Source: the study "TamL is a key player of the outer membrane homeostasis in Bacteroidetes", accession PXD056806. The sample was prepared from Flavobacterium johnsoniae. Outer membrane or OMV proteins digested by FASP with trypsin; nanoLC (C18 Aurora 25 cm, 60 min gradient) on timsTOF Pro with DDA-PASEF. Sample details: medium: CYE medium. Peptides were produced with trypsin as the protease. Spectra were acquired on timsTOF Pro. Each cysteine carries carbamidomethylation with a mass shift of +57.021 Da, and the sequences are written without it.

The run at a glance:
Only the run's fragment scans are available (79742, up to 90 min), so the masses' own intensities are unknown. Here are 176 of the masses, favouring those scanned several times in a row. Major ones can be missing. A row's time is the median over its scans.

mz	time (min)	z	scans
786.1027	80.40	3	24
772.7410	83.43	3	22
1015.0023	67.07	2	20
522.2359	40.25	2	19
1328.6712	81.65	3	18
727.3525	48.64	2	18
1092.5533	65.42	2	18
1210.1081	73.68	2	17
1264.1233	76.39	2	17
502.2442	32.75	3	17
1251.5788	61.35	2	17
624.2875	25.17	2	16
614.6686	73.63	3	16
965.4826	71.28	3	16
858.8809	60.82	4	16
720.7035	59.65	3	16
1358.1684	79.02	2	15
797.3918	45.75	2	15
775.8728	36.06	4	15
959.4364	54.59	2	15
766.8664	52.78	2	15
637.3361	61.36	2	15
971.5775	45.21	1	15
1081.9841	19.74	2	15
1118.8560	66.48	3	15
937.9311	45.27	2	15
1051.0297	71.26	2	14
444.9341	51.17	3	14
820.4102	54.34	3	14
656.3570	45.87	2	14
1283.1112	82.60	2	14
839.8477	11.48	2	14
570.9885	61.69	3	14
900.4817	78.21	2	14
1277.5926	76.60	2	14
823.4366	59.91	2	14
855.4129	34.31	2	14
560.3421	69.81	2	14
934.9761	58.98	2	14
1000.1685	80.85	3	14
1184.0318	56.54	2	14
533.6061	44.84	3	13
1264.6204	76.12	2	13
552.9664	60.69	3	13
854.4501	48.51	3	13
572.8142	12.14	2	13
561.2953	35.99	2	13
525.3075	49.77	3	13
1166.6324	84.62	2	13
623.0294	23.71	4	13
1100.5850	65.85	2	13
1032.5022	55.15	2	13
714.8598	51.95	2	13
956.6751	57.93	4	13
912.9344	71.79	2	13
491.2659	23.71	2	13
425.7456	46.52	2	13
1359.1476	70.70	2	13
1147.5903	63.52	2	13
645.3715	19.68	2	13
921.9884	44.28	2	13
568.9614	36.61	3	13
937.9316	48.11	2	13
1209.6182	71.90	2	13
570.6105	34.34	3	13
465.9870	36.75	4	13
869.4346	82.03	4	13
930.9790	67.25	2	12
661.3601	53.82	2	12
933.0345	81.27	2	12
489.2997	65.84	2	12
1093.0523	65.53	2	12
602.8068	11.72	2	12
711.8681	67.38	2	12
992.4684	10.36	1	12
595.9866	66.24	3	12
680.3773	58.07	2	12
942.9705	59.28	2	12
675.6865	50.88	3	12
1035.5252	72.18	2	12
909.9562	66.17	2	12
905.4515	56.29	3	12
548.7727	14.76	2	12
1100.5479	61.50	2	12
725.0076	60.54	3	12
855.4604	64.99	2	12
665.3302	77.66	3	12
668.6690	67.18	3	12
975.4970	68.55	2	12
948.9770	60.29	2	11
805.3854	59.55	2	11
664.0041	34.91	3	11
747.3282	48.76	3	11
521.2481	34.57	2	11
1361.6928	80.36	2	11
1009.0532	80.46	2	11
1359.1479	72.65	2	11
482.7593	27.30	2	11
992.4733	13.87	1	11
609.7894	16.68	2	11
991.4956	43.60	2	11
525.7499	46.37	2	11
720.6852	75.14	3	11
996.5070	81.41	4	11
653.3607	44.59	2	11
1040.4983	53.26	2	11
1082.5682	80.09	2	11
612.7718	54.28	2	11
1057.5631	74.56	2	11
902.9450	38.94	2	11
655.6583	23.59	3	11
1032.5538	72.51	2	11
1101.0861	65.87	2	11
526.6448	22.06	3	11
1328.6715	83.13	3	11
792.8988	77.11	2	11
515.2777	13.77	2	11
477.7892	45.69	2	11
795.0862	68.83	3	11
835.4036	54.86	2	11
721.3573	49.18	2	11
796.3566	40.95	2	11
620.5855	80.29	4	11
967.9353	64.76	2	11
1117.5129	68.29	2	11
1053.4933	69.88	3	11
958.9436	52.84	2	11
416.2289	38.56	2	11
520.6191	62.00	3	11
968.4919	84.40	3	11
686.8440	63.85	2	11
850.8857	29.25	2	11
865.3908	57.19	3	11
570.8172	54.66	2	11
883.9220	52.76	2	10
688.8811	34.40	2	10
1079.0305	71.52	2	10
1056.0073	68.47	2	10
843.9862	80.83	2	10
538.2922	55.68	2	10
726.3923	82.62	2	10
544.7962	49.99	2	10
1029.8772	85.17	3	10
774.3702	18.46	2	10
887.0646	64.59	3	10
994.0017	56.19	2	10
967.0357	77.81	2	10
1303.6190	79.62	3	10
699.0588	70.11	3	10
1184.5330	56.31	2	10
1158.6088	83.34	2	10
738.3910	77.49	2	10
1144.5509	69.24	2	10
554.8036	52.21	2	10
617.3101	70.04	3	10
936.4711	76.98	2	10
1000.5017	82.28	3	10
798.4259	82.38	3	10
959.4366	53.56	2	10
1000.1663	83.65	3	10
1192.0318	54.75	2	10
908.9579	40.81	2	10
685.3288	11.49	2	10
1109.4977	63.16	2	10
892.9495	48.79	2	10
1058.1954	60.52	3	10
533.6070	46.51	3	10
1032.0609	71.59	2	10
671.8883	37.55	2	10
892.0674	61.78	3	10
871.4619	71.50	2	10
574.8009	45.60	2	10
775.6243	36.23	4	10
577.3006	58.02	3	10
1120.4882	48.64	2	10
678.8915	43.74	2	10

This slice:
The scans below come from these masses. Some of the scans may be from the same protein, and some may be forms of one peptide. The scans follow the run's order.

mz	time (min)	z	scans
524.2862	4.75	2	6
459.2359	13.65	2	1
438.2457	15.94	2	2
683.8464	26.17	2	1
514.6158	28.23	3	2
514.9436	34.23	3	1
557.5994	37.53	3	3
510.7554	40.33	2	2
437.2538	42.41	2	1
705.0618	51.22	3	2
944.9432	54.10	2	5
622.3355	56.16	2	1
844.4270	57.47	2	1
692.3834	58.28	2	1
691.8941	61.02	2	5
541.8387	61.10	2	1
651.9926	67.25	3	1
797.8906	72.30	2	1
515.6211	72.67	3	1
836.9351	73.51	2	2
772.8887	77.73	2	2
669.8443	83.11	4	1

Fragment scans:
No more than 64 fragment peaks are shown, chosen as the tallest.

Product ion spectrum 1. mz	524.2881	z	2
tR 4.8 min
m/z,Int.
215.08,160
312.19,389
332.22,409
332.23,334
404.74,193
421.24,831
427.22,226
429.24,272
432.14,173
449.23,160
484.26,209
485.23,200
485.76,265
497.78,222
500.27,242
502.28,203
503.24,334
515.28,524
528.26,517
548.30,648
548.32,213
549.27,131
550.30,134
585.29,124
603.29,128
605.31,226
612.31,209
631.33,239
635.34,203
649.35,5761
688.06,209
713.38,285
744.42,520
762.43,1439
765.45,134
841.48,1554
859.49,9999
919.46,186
Fragment assignments: 332.23 y3; 548.30 y5; 649.35 y6; 762.43 y7; 859.49 y8; 500.27 b5; 429.24 y4-H2O; 631.33 y6-H2O; 744.42 y7-H2O; 841.48 y8-H2O; 421.24 y8-H2O(2+); 515.28 prec-H2O(2+); 528.26 int PITTD; 585.29 int PITTDG
Sequence: STPITTDGKK
Confidence: very high, 99%
Other possibilities: n/a
Source protein: Peptidase family S9B, dipeptidylpeptidase IV domain protein (Fjoh_1419, A5FK22)

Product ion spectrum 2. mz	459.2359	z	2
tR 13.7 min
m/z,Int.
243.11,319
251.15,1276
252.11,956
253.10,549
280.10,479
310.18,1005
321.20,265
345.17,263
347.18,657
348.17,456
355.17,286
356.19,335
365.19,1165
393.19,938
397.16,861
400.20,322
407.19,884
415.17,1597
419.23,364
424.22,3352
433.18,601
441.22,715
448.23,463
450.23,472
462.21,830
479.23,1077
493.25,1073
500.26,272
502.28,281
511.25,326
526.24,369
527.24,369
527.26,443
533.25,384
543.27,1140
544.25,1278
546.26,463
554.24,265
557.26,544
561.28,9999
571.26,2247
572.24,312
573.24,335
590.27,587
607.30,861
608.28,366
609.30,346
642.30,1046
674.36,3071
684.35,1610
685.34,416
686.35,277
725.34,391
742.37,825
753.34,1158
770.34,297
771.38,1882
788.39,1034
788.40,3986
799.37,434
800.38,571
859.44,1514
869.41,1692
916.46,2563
Fragment assignments: nothing assigned
Sequence: not identified

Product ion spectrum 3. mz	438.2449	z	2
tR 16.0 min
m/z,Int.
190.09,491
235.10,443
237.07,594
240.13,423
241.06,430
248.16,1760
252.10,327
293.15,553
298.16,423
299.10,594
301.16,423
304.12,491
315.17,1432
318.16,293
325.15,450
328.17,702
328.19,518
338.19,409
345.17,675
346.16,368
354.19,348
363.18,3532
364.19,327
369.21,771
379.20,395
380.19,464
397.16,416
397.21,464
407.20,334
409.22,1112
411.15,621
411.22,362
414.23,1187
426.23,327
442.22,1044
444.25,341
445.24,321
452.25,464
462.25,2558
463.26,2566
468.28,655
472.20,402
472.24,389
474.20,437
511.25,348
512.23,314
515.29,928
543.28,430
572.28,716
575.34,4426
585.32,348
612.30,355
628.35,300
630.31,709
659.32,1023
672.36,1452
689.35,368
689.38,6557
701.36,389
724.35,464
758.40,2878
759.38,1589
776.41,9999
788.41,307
Fragment assignments: 248.16 y2; 363.18 y3; 462.25 y4; 575.34 y5; 689.38 y6; 776.41 y7; 414.23 b4; 345.17 y3-H2O; 346.16 y3-NH3; 672.36 y6-NH3; 758.40 y7-H2O; 759.38 y7-NH3; 380.19 y7-NH3(2+); 397.21 b4-NH3; 315.17 int SNL; 442.22 int NLVD
Sequence: VSNLVDTK
Confidence: very high, 99%
Other possibilities: n/a
Source protein: Peptidase family S9B, dipeptidylpeptidase IV domain protein (Fjoh_1419, A5FK22)

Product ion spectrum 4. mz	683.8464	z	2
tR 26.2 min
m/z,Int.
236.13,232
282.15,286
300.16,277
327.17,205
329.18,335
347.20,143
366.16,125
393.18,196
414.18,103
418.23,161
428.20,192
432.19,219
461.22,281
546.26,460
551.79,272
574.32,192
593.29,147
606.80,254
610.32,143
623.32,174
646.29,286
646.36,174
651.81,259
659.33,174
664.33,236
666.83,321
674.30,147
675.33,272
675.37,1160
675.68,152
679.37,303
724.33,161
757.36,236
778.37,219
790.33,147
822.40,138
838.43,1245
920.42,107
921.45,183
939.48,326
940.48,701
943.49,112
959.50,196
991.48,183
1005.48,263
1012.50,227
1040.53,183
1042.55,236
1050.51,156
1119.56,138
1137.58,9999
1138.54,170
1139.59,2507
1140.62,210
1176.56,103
Fragment assignments: 347.20 y3; 574.32 y5; 675.37 y6; 838.43 y7; 939.48 y8; 1040.53 y9; 1137.58 y10; 327.17 b3; 329.18 y3-H2O; 1119.56 y10-H2O; 675.33 prec-NH3(2+); 282.15 int PTT-H2O; 300.16 int PTT; 366.16 int TTY
Sequence: TQPTTYTLNEAK
Confidence: very high, 99%
Other possibilities: n/a
Source protein: Peptidase family S9B, dipeptidylpeptidase IV domain protein (Fjoh_1419, A5FK22)

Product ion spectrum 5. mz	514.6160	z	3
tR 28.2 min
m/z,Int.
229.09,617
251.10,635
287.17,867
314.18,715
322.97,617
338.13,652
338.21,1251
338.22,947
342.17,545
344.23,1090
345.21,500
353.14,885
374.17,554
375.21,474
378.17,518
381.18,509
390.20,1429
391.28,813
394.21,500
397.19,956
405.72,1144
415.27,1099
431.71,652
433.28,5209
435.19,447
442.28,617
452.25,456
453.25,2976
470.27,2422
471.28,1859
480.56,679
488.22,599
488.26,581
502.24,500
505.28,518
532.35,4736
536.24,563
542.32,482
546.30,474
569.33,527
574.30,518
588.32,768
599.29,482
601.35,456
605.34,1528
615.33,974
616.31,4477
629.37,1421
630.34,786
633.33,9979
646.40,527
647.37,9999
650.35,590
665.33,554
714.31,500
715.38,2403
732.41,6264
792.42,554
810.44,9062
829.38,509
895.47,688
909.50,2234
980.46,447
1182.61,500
Fragment assignments: 433.28 y4; 532.35 y5; 647.37 y6; 810.44 y7; 405.72 y7(2+); 909.50 y8; 650.35 y11(2+); 470.27 b4; 633.33 b5; 732.41 b6; 895.47 b7; 344.23 y3-H2O; 345.21 y3-NH3; 415.27 y4-H2O; 629.37 y6-H2O; 630.34 y6-NH3; 792.42 y7-H2O; 453.25 b4-NH3; 615.33 b5-H2O; 616.31 b5-NH3; 715.38 b6-NH3; 605.34 a5; 229.09 int NN; 287.17 int ASK; 378.17 int VYD
Sequence: KNNLYVYDVASKK
Confidence: very high, 99%
Other possibilities: n/a
Source protein: Peptidase family S9B, dipeptidylpeptidase IV domain protein (Fjoh_1419, A5FK22)

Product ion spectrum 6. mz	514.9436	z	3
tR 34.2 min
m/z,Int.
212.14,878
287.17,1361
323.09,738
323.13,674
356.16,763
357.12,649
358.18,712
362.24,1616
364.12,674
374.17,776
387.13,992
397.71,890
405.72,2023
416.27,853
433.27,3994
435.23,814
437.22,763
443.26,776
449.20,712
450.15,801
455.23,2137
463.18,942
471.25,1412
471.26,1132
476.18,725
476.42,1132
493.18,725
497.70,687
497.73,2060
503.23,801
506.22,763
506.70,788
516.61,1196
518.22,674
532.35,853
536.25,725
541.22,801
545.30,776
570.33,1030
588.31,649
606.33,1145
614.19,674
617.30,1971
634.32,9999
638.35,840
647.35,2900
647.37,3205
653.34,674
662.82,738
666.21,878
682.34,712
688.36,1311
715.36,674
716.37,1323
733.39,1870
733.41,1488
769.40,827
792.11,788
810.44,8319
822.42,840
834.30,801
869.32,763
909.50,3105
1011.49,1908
Compared with scan 5, the neutral mass is about 0.98 Da heavier. Shared peaks include that scan's y4, y5, y6, y7, y7(2+) and y8. Moved by the same mass: scan 5's b4 to 471.25, b5 to 634.32, b6 to 733.39.
Fragment assignments: 362.24 y3; 433.27 y4; 532.35 y5; 647.37 y6; 810.44 y7; 405.72 y7(2+); 909.50 y8; 358.18 b3; 471.25 b4; 634.32 b5; 733.39 b6; 1011.49 b8; 617.30 b5-NH3; 716.37 b6-NH3; 497.73 b8-NH3(2+); 606.33 a5; 449.20 int YDVA; 506.22 int N(deam)NLY
Sequence: KN(deam)NLYVYDVASKK
Confidence: low, 60%
Other possibilities: KNN(deam)LYVYDVASKK - low, 40%
Source protein: Peptidase family S9B, dipeptidylpeptidase IV domain protein (Fjoh_1419, A5FK22)

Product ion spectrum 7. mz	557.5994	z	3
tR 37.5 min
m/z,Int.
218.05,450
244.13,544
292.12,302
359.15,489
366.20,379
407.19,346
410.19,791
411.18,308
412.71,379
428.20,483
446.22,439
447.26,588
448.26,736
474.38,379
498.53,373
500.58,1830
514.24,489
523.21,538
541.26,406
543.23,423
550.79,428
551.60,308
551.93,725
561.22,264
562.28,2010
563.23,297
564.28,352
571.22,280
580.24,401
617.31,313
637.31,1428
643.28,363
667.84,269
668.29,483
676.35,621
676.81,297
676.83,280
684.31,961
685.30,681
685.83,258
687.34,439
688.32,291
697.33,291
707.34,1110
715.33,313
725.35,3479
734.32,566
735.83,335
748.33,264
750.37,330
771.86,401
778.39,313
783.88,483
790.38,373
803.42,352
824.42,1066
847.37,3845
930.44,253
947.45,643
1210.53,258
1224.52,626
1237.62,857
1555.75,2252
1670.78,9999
Fragment assignments: 447.26 y4; 562.28 y5; 725.35 y6; 824.42 y7; 412.71 y7(2+); 550.79 y9(2+); 1237.62 y10; 676.35 y11(2+); 1555.75 y13; 778.39 y13(2+); 571.22 b5; 684.31 b6; 847.37 b7; 1224.52 b10; 676.81 b11(2+); 734.32 b12(2+); 707.34 y6-H2O; 551.60 prec-H2O(3+); 551.93 prec-NH3(3+); 1670.78 prec; 244.13 int DK; 359.15 int DKN(deam)
Sequence: DGFNHIYVYDKN(deam)GK
Confidence: high, 90%
Other possibilities: n/a
Source protein: Peptidase family S9B, dipeptidylpeptidase IV domain protein (Fjoh_1419, A5FK22)

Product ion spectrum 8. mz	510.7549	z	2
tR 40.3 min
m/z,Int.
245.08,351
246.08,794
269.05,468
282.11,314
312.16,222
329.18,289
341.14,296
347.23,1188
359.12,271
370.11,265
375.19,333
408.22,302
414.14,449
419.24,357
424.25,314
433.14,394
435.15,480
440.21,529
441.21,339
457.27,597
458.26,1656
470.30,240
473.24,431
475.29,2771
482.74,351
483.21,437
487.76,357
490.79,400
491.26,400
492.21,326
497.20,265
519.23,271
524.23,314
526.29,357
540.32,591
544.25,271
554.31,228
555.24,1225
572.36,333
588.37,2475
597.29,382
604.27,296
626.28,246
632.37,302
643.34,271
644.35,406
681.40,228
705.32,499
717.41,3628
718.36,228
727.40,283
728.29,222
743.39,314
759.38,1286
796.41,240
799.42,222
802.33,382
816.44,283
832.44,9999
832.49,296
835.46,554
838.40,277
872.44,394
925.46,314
Fragment assignments: 347.23 y3; 475.29 y4; 588.37 y5; 717.41 y6; 832.44 y7; 433.14 b4; 457.27 y4-H2O; 458.26 y4-NH3; 473.24 y8-H2O(2+); 245.08 int DE; 329.18 int LQS
Sequence: GMDELQSLK
Confidence: very high, 99%
Other possibilities: n/a
Source protein: Peptidase family S9B, dipeptidylpeptidase IV domain protein (Fjoh_1419, A5FK22)

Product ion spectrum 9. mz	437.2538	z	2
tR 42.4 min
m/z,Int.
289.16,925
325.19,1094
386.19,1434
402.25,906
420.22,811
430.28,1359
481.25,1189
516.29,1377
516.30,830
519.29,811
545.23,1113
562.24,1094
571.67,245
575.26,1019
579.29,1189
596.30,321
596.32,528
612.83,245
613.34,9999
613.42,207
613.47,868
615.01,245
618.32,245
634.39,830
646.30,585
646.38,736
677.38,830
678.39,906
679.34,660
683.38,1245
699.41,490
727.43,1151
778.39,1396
Fragment assignments: 289.16 y2; 402.25 y3; 516.29 y4; 613.34 y5; 596.32 y5-NH3; 325.19 int LPN
Sequence: FLPNLNR
Confidence: very high, 98%
Other possibilities: n/a
Source protein: Lipopolysaccharide biosynthesis protein (Fjoh_0352, A5FN30)

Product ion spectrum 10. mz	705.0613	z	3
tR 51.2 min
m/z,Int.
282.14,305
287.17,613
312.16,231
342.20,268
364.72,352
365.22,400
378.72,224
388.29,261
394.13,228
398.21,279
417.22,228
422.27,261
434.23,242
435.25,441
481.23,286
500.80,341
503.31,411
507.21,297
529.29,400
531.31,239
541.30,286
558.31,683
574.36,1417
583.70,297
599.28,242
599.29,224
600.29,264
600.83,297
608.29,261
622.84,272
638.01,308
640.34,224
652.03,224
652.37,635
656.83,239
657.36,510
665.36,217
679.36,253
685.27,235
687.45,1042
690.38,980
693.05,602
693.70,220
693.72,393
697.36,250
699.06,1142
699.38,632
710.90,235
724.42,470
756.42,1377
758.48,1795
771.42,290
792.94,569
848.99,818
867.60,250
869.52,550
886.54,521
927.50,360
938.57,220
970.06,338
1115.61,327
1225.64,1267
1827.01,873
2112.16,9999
Fragment assignments: 388.29 y3; 503.31 y4; 574.36 y5; 687.45 y6; 758.48 y7; 886.54 y8; 500.80 y9(2+); 848.99 y15(2+); 652.03 y17(3+); 287.17 b3; 529.29 b5; 657.36 b6; 756.42 b7; 378.72 b7(2+); 869.52 b8; 435.25 b8(2+); 1225.64 y11-H2O; 398.21 b4-H2O; 640.34 b6-NH3; 699.06 prec-NH3(3+); 2112.16 prec; 342.20 int VIE; 652.37 y17(3+)+i
Sequence: TGKEIQVIENNQALADKLK via the M+1 peak
Confidence: low, 45%
Other possibilities: TGKEIQVIEN(deam)NQALADKLK - very low, 35%; TGKEIQVIENN(deam)QALADKLK - very low, 10%
Source protein: Peptidase family S9B, dipeptidylpeptidase IV domain protein (Fjoh_1419, A5FK22)

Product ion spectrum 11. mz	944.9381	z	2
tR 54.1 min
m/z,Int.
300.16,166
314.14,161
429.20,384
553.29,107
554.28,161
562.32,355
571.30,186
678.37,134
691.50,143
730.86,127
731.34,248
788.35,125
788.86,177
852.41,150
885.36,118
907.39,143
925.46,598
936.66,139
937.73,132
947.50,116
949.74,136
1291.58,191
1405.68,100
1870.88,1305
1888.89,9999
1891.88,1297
Fragment assignments: 562.32 y5; 925.46 y8; 730.86 y13(2+); 788.35 y14(2+); 429.20 b4; 1888.89 prec
Sequence: ELADGIDSYTFDASEKK
Confidence: high, 90%
Other possibilities: n/a
Source protein: Peptidase family S9B, dipeptidylpeptidase IV domain protein (Fjoh_1419, A5FK22)

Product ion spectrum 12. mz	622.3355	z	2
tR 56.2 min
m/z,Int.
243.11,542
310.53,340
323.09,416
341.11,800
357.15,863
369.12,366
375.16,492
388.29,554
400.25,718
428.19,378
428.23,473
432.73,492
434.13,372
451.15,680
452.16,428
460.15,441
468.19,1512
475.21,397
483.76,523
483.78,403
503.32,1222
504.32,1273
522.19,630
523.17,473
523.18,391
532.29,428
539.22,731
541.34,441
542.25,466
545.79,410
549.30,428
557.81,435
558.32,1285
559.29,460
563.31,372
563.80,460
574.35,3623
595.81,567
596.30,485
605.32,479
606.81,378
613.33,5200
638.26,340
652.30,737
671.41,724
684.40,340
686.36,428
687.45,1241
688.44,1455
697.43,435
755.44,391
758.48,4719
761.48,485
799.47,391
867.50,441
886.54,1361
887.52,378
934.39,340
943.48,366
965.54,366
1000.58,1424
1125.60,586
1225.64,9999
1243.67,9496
Fragment assignments: 388.29 y3; 503.32 y4; 574.35 y5; 687.45 y6; 758.48 y7; 886.54 y8; 1000.58 y9; 557.81 y10(2+); 549.30 y10-NH3(2+); 341.11 b3-NH3; 468.19 b4-H2O; 539.22 b5-H2O; 652.30 b6-H2O; 613.33 prec-H2O(2+); 1243.67 prec; 357.15 int NNQ; 428.19 int NNQA
Sequence: ENNQALADKLK
Confidence: very high, 99%
Other possibilities: n/a
Source protein: Peptidase family S9B, dipeptidylpeptidase IV domain protein (Fjoh_1419, A5FK22)

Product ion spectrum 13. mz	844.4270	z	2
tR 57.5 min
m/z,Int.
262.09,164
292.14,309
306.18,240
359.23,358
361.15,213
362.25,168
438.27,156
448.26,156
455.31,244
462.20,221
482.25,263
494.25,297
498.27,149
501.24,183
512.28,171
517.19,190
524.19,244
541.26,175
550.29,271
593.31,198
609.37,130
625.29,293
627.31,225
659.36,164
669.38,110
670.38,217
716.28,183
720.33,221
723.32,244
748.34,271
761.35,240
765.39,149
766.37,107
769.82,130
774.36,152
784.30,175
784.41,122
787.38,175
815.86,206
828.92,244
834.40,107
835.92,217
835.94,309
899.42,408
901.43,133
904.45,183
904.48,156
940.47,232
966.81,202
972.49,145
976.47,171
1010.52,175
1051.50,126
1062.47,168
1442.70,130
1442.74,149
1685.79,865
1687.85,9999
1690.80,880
Fragment assignments: 359.23 y3; 669.38 y5; 784.41 y6; 904.45 b8; 1442.70 b12; 438.27 b4-H2O; 501.24 b9-H2O(2+); 835.92 prec-NH3(2+); 1687.85 prec
Sequence: KVDLGNYNDFYIAR
Confidence: high, 90%
Other possibilities: n/a
Source protein: Peptidase family S9B, dipeptidylpeptidase IV domain protein (Fjoh_1419, A5FK22) (or a close relative)

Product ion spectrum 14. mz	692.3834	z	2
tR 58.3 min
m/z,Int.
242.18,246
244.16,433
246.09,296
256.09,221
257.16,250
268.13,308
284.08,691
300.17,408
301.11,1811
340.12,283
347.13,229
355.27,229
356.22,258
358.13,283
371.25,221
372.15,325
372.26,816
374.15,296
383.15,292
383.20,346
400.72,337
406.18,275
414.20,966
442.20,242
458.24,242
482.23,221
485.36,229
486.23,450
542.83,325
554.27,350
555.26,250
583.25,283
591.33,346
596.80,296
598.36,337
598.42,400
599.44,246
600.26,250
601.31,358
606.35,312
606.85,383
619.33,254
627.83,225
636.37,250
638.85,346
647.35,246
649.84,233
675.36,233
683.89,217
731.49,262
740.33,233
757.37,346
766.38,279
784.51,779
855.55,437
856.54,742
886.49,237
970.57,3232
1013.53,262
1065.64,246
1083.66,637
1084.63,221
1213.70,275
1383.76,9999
Fragment assignments: 244.16 y2; 372.26 y3; 598.42 y5; 784.51 y6; 855.55 y7; 970.57 y8; 1083.66 y9; 606.85 y10(2+); 301.11 b3; 414.20 b4; 600.26 b6; 619.33 b11(2+); 284.08 b3-NH3; 583.25 b6-NH3; 1383.76 prec; 355.27 int ILK
Sequence: GNELN(deam)AWILKPK
Confidence: high, 95%
Other possibilities: n/a
Source protein: Peptidase family S9B, dipeptidylpeptidase IV domain protein (Fjoh_1419, A5FK22)

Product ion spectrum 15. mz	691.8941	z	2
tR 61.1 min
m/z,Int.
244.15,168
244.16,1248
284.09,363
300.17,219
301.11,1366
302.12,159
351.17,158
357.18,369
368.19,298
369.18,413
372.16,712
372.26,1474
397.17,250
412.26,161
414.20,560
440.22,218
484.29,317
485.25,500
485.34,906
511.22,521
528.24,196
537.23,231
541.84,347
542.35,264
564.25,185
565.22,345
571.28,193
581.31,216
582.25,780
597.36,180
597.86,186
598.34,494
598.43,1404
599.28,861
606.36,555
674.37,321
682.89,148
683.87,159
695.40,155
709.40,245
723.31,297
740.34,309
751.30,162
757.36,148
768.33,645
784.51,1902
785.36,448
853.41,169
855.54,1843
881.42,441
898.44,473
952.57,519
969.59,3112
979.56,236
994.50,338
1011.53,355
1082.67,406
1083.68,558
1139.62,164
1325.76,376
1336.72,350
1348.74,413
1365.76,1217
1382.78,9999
Compared with scan 14, the neutral mass is about 0.98 Da lighter. Shared peaks include scan 14's b3, b4, y2, y3, y5, y6 and y7. Shifted by that mass, divided by the ion's charge: that scan's b6 to 599.28, y8 to 969.59, y9 to 1082.67, y10(2+) to 606.36.
Fragment assignments: 244.16 y2; 372.26 y3; 485.34 y4; 598.43 y5; 784.51 y6; 855.54 y7; 969.59 y8; 1082.67 y9; 541.84 y9(2+); 606.36 y10(2+); 1325.76 y11; 301.11 b3; 414.20 b4; 528.24 b5; 599.28 b6; 785.36 b7; 898.44 b8; 1011.53 b9; 1139.62 b10; 952.57 y8-NH3; 597.36 y10-H2O(2+); 284.09 b3-NH3; 397.17 b4-NH3; 511.22 b5-NH3; 582.25 b6-NH3; 768.33 b7-NH3; 881.42 b8-NH3; 994.50 b9-NH3; 571.28 a6; 757.36 a7; 682.89 prec-H2O(2+); 1382.78 prec; 300.17 int WI; 372.16 int NAW; 484.29 int AWIL; 485.25 int LNAW
Sequence: GNELNAWILKPK
Confidence: very high, 99%
Other possibilities: n/a
Source protein: Peptidase family S9B, dipeptidylpeptidase IV domain protein (Fjoh_1419, A5FK22)

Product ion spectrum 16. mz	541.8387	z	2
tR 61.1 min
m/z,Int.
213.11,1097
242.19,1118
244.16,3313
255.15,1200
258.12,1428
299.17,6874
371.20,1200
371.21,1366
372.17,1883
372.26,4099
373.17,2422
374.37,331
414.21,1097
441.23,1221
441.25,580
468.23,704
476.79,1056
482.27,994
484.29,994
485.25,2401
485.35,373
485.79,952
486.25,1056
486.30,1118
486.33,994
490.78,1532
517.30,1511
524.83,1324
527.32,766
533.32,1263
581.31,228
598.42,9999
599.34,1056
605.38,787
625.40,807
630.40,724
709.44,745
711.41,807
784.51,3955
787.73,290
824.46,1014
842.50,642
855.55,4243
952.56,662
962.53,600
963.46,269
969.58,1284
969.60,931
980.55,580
Against scan 15, this peptide measures about 300.11 Da lighter. The peaks in common include scan 15's y2, y3, y4, y5, y6, y7 and y8. Shifted by that mass: that scan's b6 to 299.17 (b3 here), b7 to 485.25 (b4 here), b9 to 711.41 (b6 here).
Fragment assignments: 244.16 y2; 372.26 y3; 485.35 y4; 598.42 y5; 784.51 y6; 855.55 y7; 969.58 y8; 299.17 b3; 485.25 b4; 711.41 b6; 952.56 y8-NH3; 476.79 y8-NH3(2+); 468.23 b4-NH3; 581.31 b5-NH3; 533.32 prec-NH3(2+); 484.29 int AWIL
Sequence: LNAWILKPK
Confidence: very high, 99%
Other possibilities: n/a
Source protein: Peptidase family S9B, dipeptidylpeptidase IV domain protein (Fjoh_1419, A5FK22)

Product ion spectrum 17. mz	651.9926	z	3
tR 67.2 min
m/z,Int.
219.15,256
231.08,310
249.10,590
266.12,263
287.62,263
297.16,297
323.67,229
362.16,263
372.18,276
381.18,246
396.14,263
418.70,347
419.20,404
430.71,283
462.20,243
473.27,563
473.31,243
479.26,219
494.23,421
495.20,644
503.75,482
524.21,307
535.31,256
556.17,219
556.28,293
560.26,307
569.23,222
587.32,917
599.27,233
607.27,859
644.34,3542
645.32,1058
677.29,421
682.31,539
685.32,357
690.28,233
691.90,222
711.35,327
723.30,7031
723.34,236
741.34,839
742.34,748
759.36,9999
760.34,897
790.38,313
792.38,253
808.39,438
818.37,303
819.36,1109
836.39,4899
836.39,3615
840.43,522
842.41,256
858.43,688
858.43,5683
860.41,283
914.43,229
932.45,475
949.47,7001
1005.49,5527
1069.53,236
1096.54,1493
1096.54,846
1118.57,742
Fragment assignments: 473.27 y5; 587.32 y6; 644.34 y7; 759.36 y8; 858.43 y9; 1005.49 y10; 1118.57 y11; 266.12 b2; 495.20 b4; 723.30 b6; 362.16 b6(2+); 836.39 b7; 418.70 b7(2+); 949.47 b8; 1096.54 b9; 741.34 b13(2+); 742.34 y8-NH3; 840.43 y9-H2O; 249.10 b2-NH3; 818.37 b7-H2O; 819.36 b7-NH3; 932.45 b8-NH3; 860.41 b16-NH3(2+); 808.39 a7; 473.31 int LLFV
Sequence: HQDNLDLLFVDGNTAT(-h2o)AK
Confidence: low, 45%
Other possibilities: HQDNLDLLFVDGNT(-h2o)ATAK - low, 40%
Source protein: Peptidase family S9B, dipeptidylpeptidase IV domain protein (Fjoh_1419, A5FK22)

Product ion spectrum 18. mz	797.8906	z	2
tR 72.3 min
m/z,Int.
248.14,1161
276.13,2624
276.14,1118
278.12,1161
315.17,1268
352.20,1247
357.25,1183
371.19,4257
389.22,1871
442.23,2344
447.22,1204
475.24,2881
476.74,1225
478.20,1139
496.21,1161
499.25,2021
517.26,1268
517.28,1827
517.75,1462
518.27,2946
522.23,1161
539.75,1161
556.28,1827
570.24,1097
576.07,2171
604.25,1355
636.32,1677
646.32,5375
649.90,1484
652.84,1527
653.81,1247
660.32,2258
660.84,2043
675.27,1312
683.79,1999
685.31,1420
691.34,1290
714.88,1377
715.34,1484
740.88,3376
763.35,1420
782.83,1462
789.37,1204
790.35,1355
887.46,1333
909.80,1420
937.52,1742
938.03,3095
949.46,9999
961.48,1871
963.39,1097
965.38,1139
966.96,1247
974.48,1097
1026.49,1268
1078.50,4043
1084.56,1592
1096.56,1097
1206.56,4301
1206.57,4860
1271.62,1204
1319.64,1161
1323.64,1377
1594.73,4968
Fragment assignments: 517.26 y5; 949.46 y9; 475.24 y9(2+); 539.75 y10(2+); 1206.56 y11; 1319.64 y12; 660.32 y12(2+); 276.13 b2; 389.22 b3; 517.28 b4; 646.32 b5; 1078.50 b9; 499.25 y5-H2O; 715.34 y13-H2O(2+); 974.48 b8-NH3; 248.14 a2; 789.37 prec-NH3(2+)
Sequence: FQIQEPTFSPDGTK
Confidence: moderate, 75%
Other possibilities: n/a
Source protein: Peptidase family S9B, dipeptidylpeptidase IV domain protein (Fjoh_1419, A5FK22), if the peptide is right

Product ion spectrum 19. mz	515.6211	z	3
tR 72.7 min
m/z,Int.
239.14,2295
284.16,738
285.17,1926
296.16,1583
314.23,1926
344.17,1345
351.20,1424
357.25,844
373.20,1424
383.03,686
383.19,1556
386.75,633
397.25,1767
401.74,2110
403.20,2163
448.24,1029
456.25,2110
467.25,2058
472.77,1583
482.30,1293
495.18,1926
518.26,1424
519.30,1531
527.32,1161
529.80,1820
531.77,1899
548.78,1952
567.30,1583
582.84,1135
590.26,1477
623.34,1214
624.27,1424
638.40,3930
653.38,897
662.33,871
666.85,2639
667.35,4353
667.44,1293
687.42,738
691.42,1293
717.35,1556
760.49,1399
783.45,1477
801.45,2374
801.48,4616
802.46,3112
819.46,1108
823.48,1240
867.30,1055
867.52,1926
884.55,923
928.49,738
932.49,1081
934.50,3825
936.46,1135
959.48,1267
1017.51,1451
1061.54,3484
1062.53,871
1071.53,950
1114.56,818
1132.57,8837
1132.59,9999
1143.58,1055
Fragment assignments: 638.40 y5; 932.49 y7; 1061.54 y8; 1132.59 y9; 623.34 y10(2+); 666.85 y11(2+); 1114.56 y9-H2O
Sequence: VISLAEMYIQIHK
Confidence: very high, 99%
Other possibilities: n/a
Source protein: Lipopolysaccharide biosynthesis protein (Fjoh_0352, A5FN30)

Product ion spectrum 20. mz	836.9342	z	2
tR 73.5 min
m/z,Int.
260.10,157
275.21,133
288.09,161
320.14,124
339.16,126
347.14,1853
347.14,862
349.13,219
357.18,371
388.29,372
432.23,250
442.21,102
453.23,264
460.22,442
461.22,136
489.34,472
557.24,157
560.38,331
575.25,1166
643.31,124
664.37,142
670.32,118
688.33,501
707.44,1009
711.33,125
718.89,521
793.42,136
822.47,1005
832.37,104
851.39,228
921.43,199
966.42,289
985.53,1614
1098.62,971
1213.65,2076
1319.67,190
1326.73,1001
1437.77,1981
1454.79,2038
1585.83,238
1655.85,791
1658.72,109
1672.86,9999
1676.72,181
Fragment assignments: 275.21 y2; 388.29 y3; 489.34 y4; 560.38 y5; 707.44 y6; 822.47 y7; 985.53 y8; 1098.62 y9; 1213.65 y10; 1326.73 y11; 1454.79 y12; 1585.83 y13; 793.42 y13(2+); 347.14 b3; 460.22 b4; 575.25 b5; 688.33 b6; 851.39 b7; 966.42 b8; 1437.77 y12-NH3; 718.89 y12-H2O(2+); 442.21 b4-H2O; 557.24 b5-H2O; 670.32 b6-H2O; 432.23 a4; 1672.86 prec; 260.10 int MQ; 357.18 int QID
Sequence: SMQIDLYDFATLKK
Confidence: very high, 99%
Other possibilities: n/a
Source protein: Peptidase family S9B, dipeptidylpeptidase IV domain protein (Fjoh_1419, A5FK22)

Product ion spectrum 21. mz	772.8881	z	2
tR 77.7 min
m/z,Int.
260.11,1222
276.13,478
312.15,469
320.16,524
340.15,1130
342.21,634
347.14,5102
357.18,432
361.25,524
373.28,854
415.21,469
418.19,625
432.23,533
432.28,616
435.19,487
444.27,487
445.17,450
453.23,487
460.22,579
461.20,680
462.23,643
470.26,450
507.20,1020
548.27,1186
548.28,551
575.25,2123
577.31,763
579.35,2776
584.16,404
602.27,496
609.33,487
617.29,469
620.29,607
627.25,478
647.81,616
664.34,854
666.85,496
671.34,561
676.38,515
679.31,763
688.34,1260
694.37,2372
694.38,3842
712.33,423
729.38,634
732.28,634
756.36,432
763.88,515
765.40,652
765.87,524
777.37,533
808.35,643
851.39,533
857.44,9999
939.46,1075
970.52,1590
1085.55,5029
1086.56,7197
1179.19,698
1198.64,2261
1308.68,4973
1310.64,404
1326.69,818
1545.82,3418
Relative to scan 20, the neutral mass is about 128.09 Da lighter. The peaks in common include that scan's b3, b4, b5, b6 and b7. Moved by the same mass: scan 20's y4 to 361.25 (y3 here), y5 to 432.28 (y4 here), y6 to 579.35 (y5 here), y7 to 694.38 (y6 here), y8 to 857.44 (y7 here).
Fragment assignments: 361.25 y3; 432.28 y4; 579.35 y5; 694.38 y6; 857.44 y7; 970.52 y8; 1085.55 y9; 1198.64 y10; 1326.69 y11; 729.38 y12(2+); 347.14 b3; 460.22 b4; 575.25 b5; 688.34 b6; 851.39 b7; 1308.68 y11-H2O; 432.23 a4; 763.88 prec-H2O(2+); 260.11 int MQ; 320.16 int FAT; 342.21 int IDL; 435.19 int DFAT; 470.26 int QIDL
Sequence: SMQIDLYDFATLK
Confidence: very high, 99%
Other possibilities: n/a
Source protein: Peptidase family S9B, dipeptidylpeptidase IV domain protein (Fjoh_1419, A5FK22)

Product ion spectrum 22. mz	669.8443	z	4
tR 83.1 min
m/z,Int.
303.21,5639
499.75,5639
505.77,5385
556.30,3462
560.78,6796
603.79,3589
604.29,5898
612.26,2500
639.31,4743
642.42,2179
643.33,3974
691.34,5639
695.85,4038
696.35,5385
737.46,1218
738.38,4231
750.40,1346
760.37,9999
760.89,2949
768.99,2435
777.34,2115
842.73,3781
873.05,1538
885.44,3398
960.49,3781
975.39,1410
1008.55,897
Fragment assignments: nothing assigned
Sequence: unknown

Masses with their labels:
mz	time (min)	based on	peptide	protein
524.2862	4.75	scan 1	STPITTDGKK	Peptidase family S9B, dipeptidylpeptidase IV domain protein (A5FK22)
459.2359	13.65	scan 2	unknown	-
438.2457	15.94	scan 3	VSNLVDTK	Peptidase family S9B, dipeptidylpeptidase IV domain protein (A5FK22)
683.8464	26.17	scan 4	TQPTTYTLNEAK	Peptidase family S9B, dipeptidylpeptidase IV domain protein (A5FK22)
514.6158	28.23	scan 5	KNNLYVYDVASKK	Peptidase family S9B, dipeptidylpeptidase IV domain protein (A5FK22)
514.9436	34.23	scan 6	KN(deam)NLYVYDVASKK (site uncertain)	Peptidase family S9B, dipeptidylpeptidase IV domain protein (A5FK22)
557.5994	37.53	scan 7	DGFNHIYVYDKN(deam)GK	Peptidase family S9B, dipeptidylpeptidase IV domain protein (A5FK22)
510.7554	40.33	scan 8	GMDELQSLK	Peptidase family S9B, dipeptidylpeptidase IV domain protein (A5FK22)
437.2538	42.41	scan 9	FLPNLNR	Lipopolysaccharide biosynthesis protein (A5FN30)
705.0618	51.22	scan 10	TGKEIQVIENNQALADKLK via the M+1 peak (modification uncertain)	Peptidase family S9B, dipeptidylpeptidase IV domain protein (A5FK22)
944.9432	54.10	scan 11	ELADGIDSYTFDASEKK	Peptidase family S9B, dipeptidylpeptidase IV domain protein (A5FK22)
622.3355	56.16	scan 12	ENNQALADKLK	Peptidase family S9B, dipeptidylpeptidase IV domain protein (A5FK22)
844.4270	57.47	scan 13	KVDLGNYNDFYIAR	Peptidase family S9B, dipeptidylpeptidase IV domain protein (A5FK22) (or a close relative)
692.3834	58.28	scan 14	GNELN(deam)AWILKPK	Peptidase family S9B, dipeptidylpeptidase IV domain protein (A5FK22)
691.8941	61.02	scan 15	GNELNAWILKPK	Peptidase family S9B, dipeptidylpeptidase IV domain protein (A5FK22)
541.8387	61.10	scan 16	LNAWILKPK	Peptidase family S9B, dipeptidylpeptidase IV domain protein (A5FK22)
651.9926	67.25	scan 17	HQDNLDLLFVDGNTAT(-h2o)AK (site uncertain)	Peptidase family S9B, dipeptidylpeptidase IV domain protein (A5FK22)
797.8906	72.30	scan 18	FQIQEPTFSPDGTK (uncertain)	Peptidase family S9B, dipeptidylpeptidase IV domain protein (A5FK22), if the peptide is right
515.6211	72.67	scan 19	VISLAEMYIQIHK	Lipopolysaccharide biosynthesis protein (A5FN30)
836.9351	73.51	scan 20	SMQIDLYDFATLKK	Peptidase family S9B, dipeptidylpeptidase IV domain protein (A5FK22)
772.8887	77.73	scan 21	SMQIDLYDFATLK	Peptidase family S9B, dipeptidylpeptidase IV domain protein (A5FK22)
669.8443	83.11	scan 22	unknown	-

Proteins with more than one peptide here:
- Scans 1, 3, 4, 5, 6, 7, 8, 10, 11, 12, 13, 14, 15, 16, 17, 20 and 21: 15 peptides of Peptidase family S9B, dipeptidylpeptidase IV domain protein (Fjoh_1419, A5FK22). These scans cover residues 37-45, 61-82, 86-102, 156-178, 264-277, 295-312, 344-357, 435-465 and 482-493 of its 723 residues. 1 of the peptides could also come from a close relative. Scan 18 may belong here too.
- Scans 9 and 19: 2 peptides of Lipopolysaccharide biosynthesis protein (Fjoh_0352, A5FN30). These scans cover residues 124-136 and 152-158 of its 357 residues.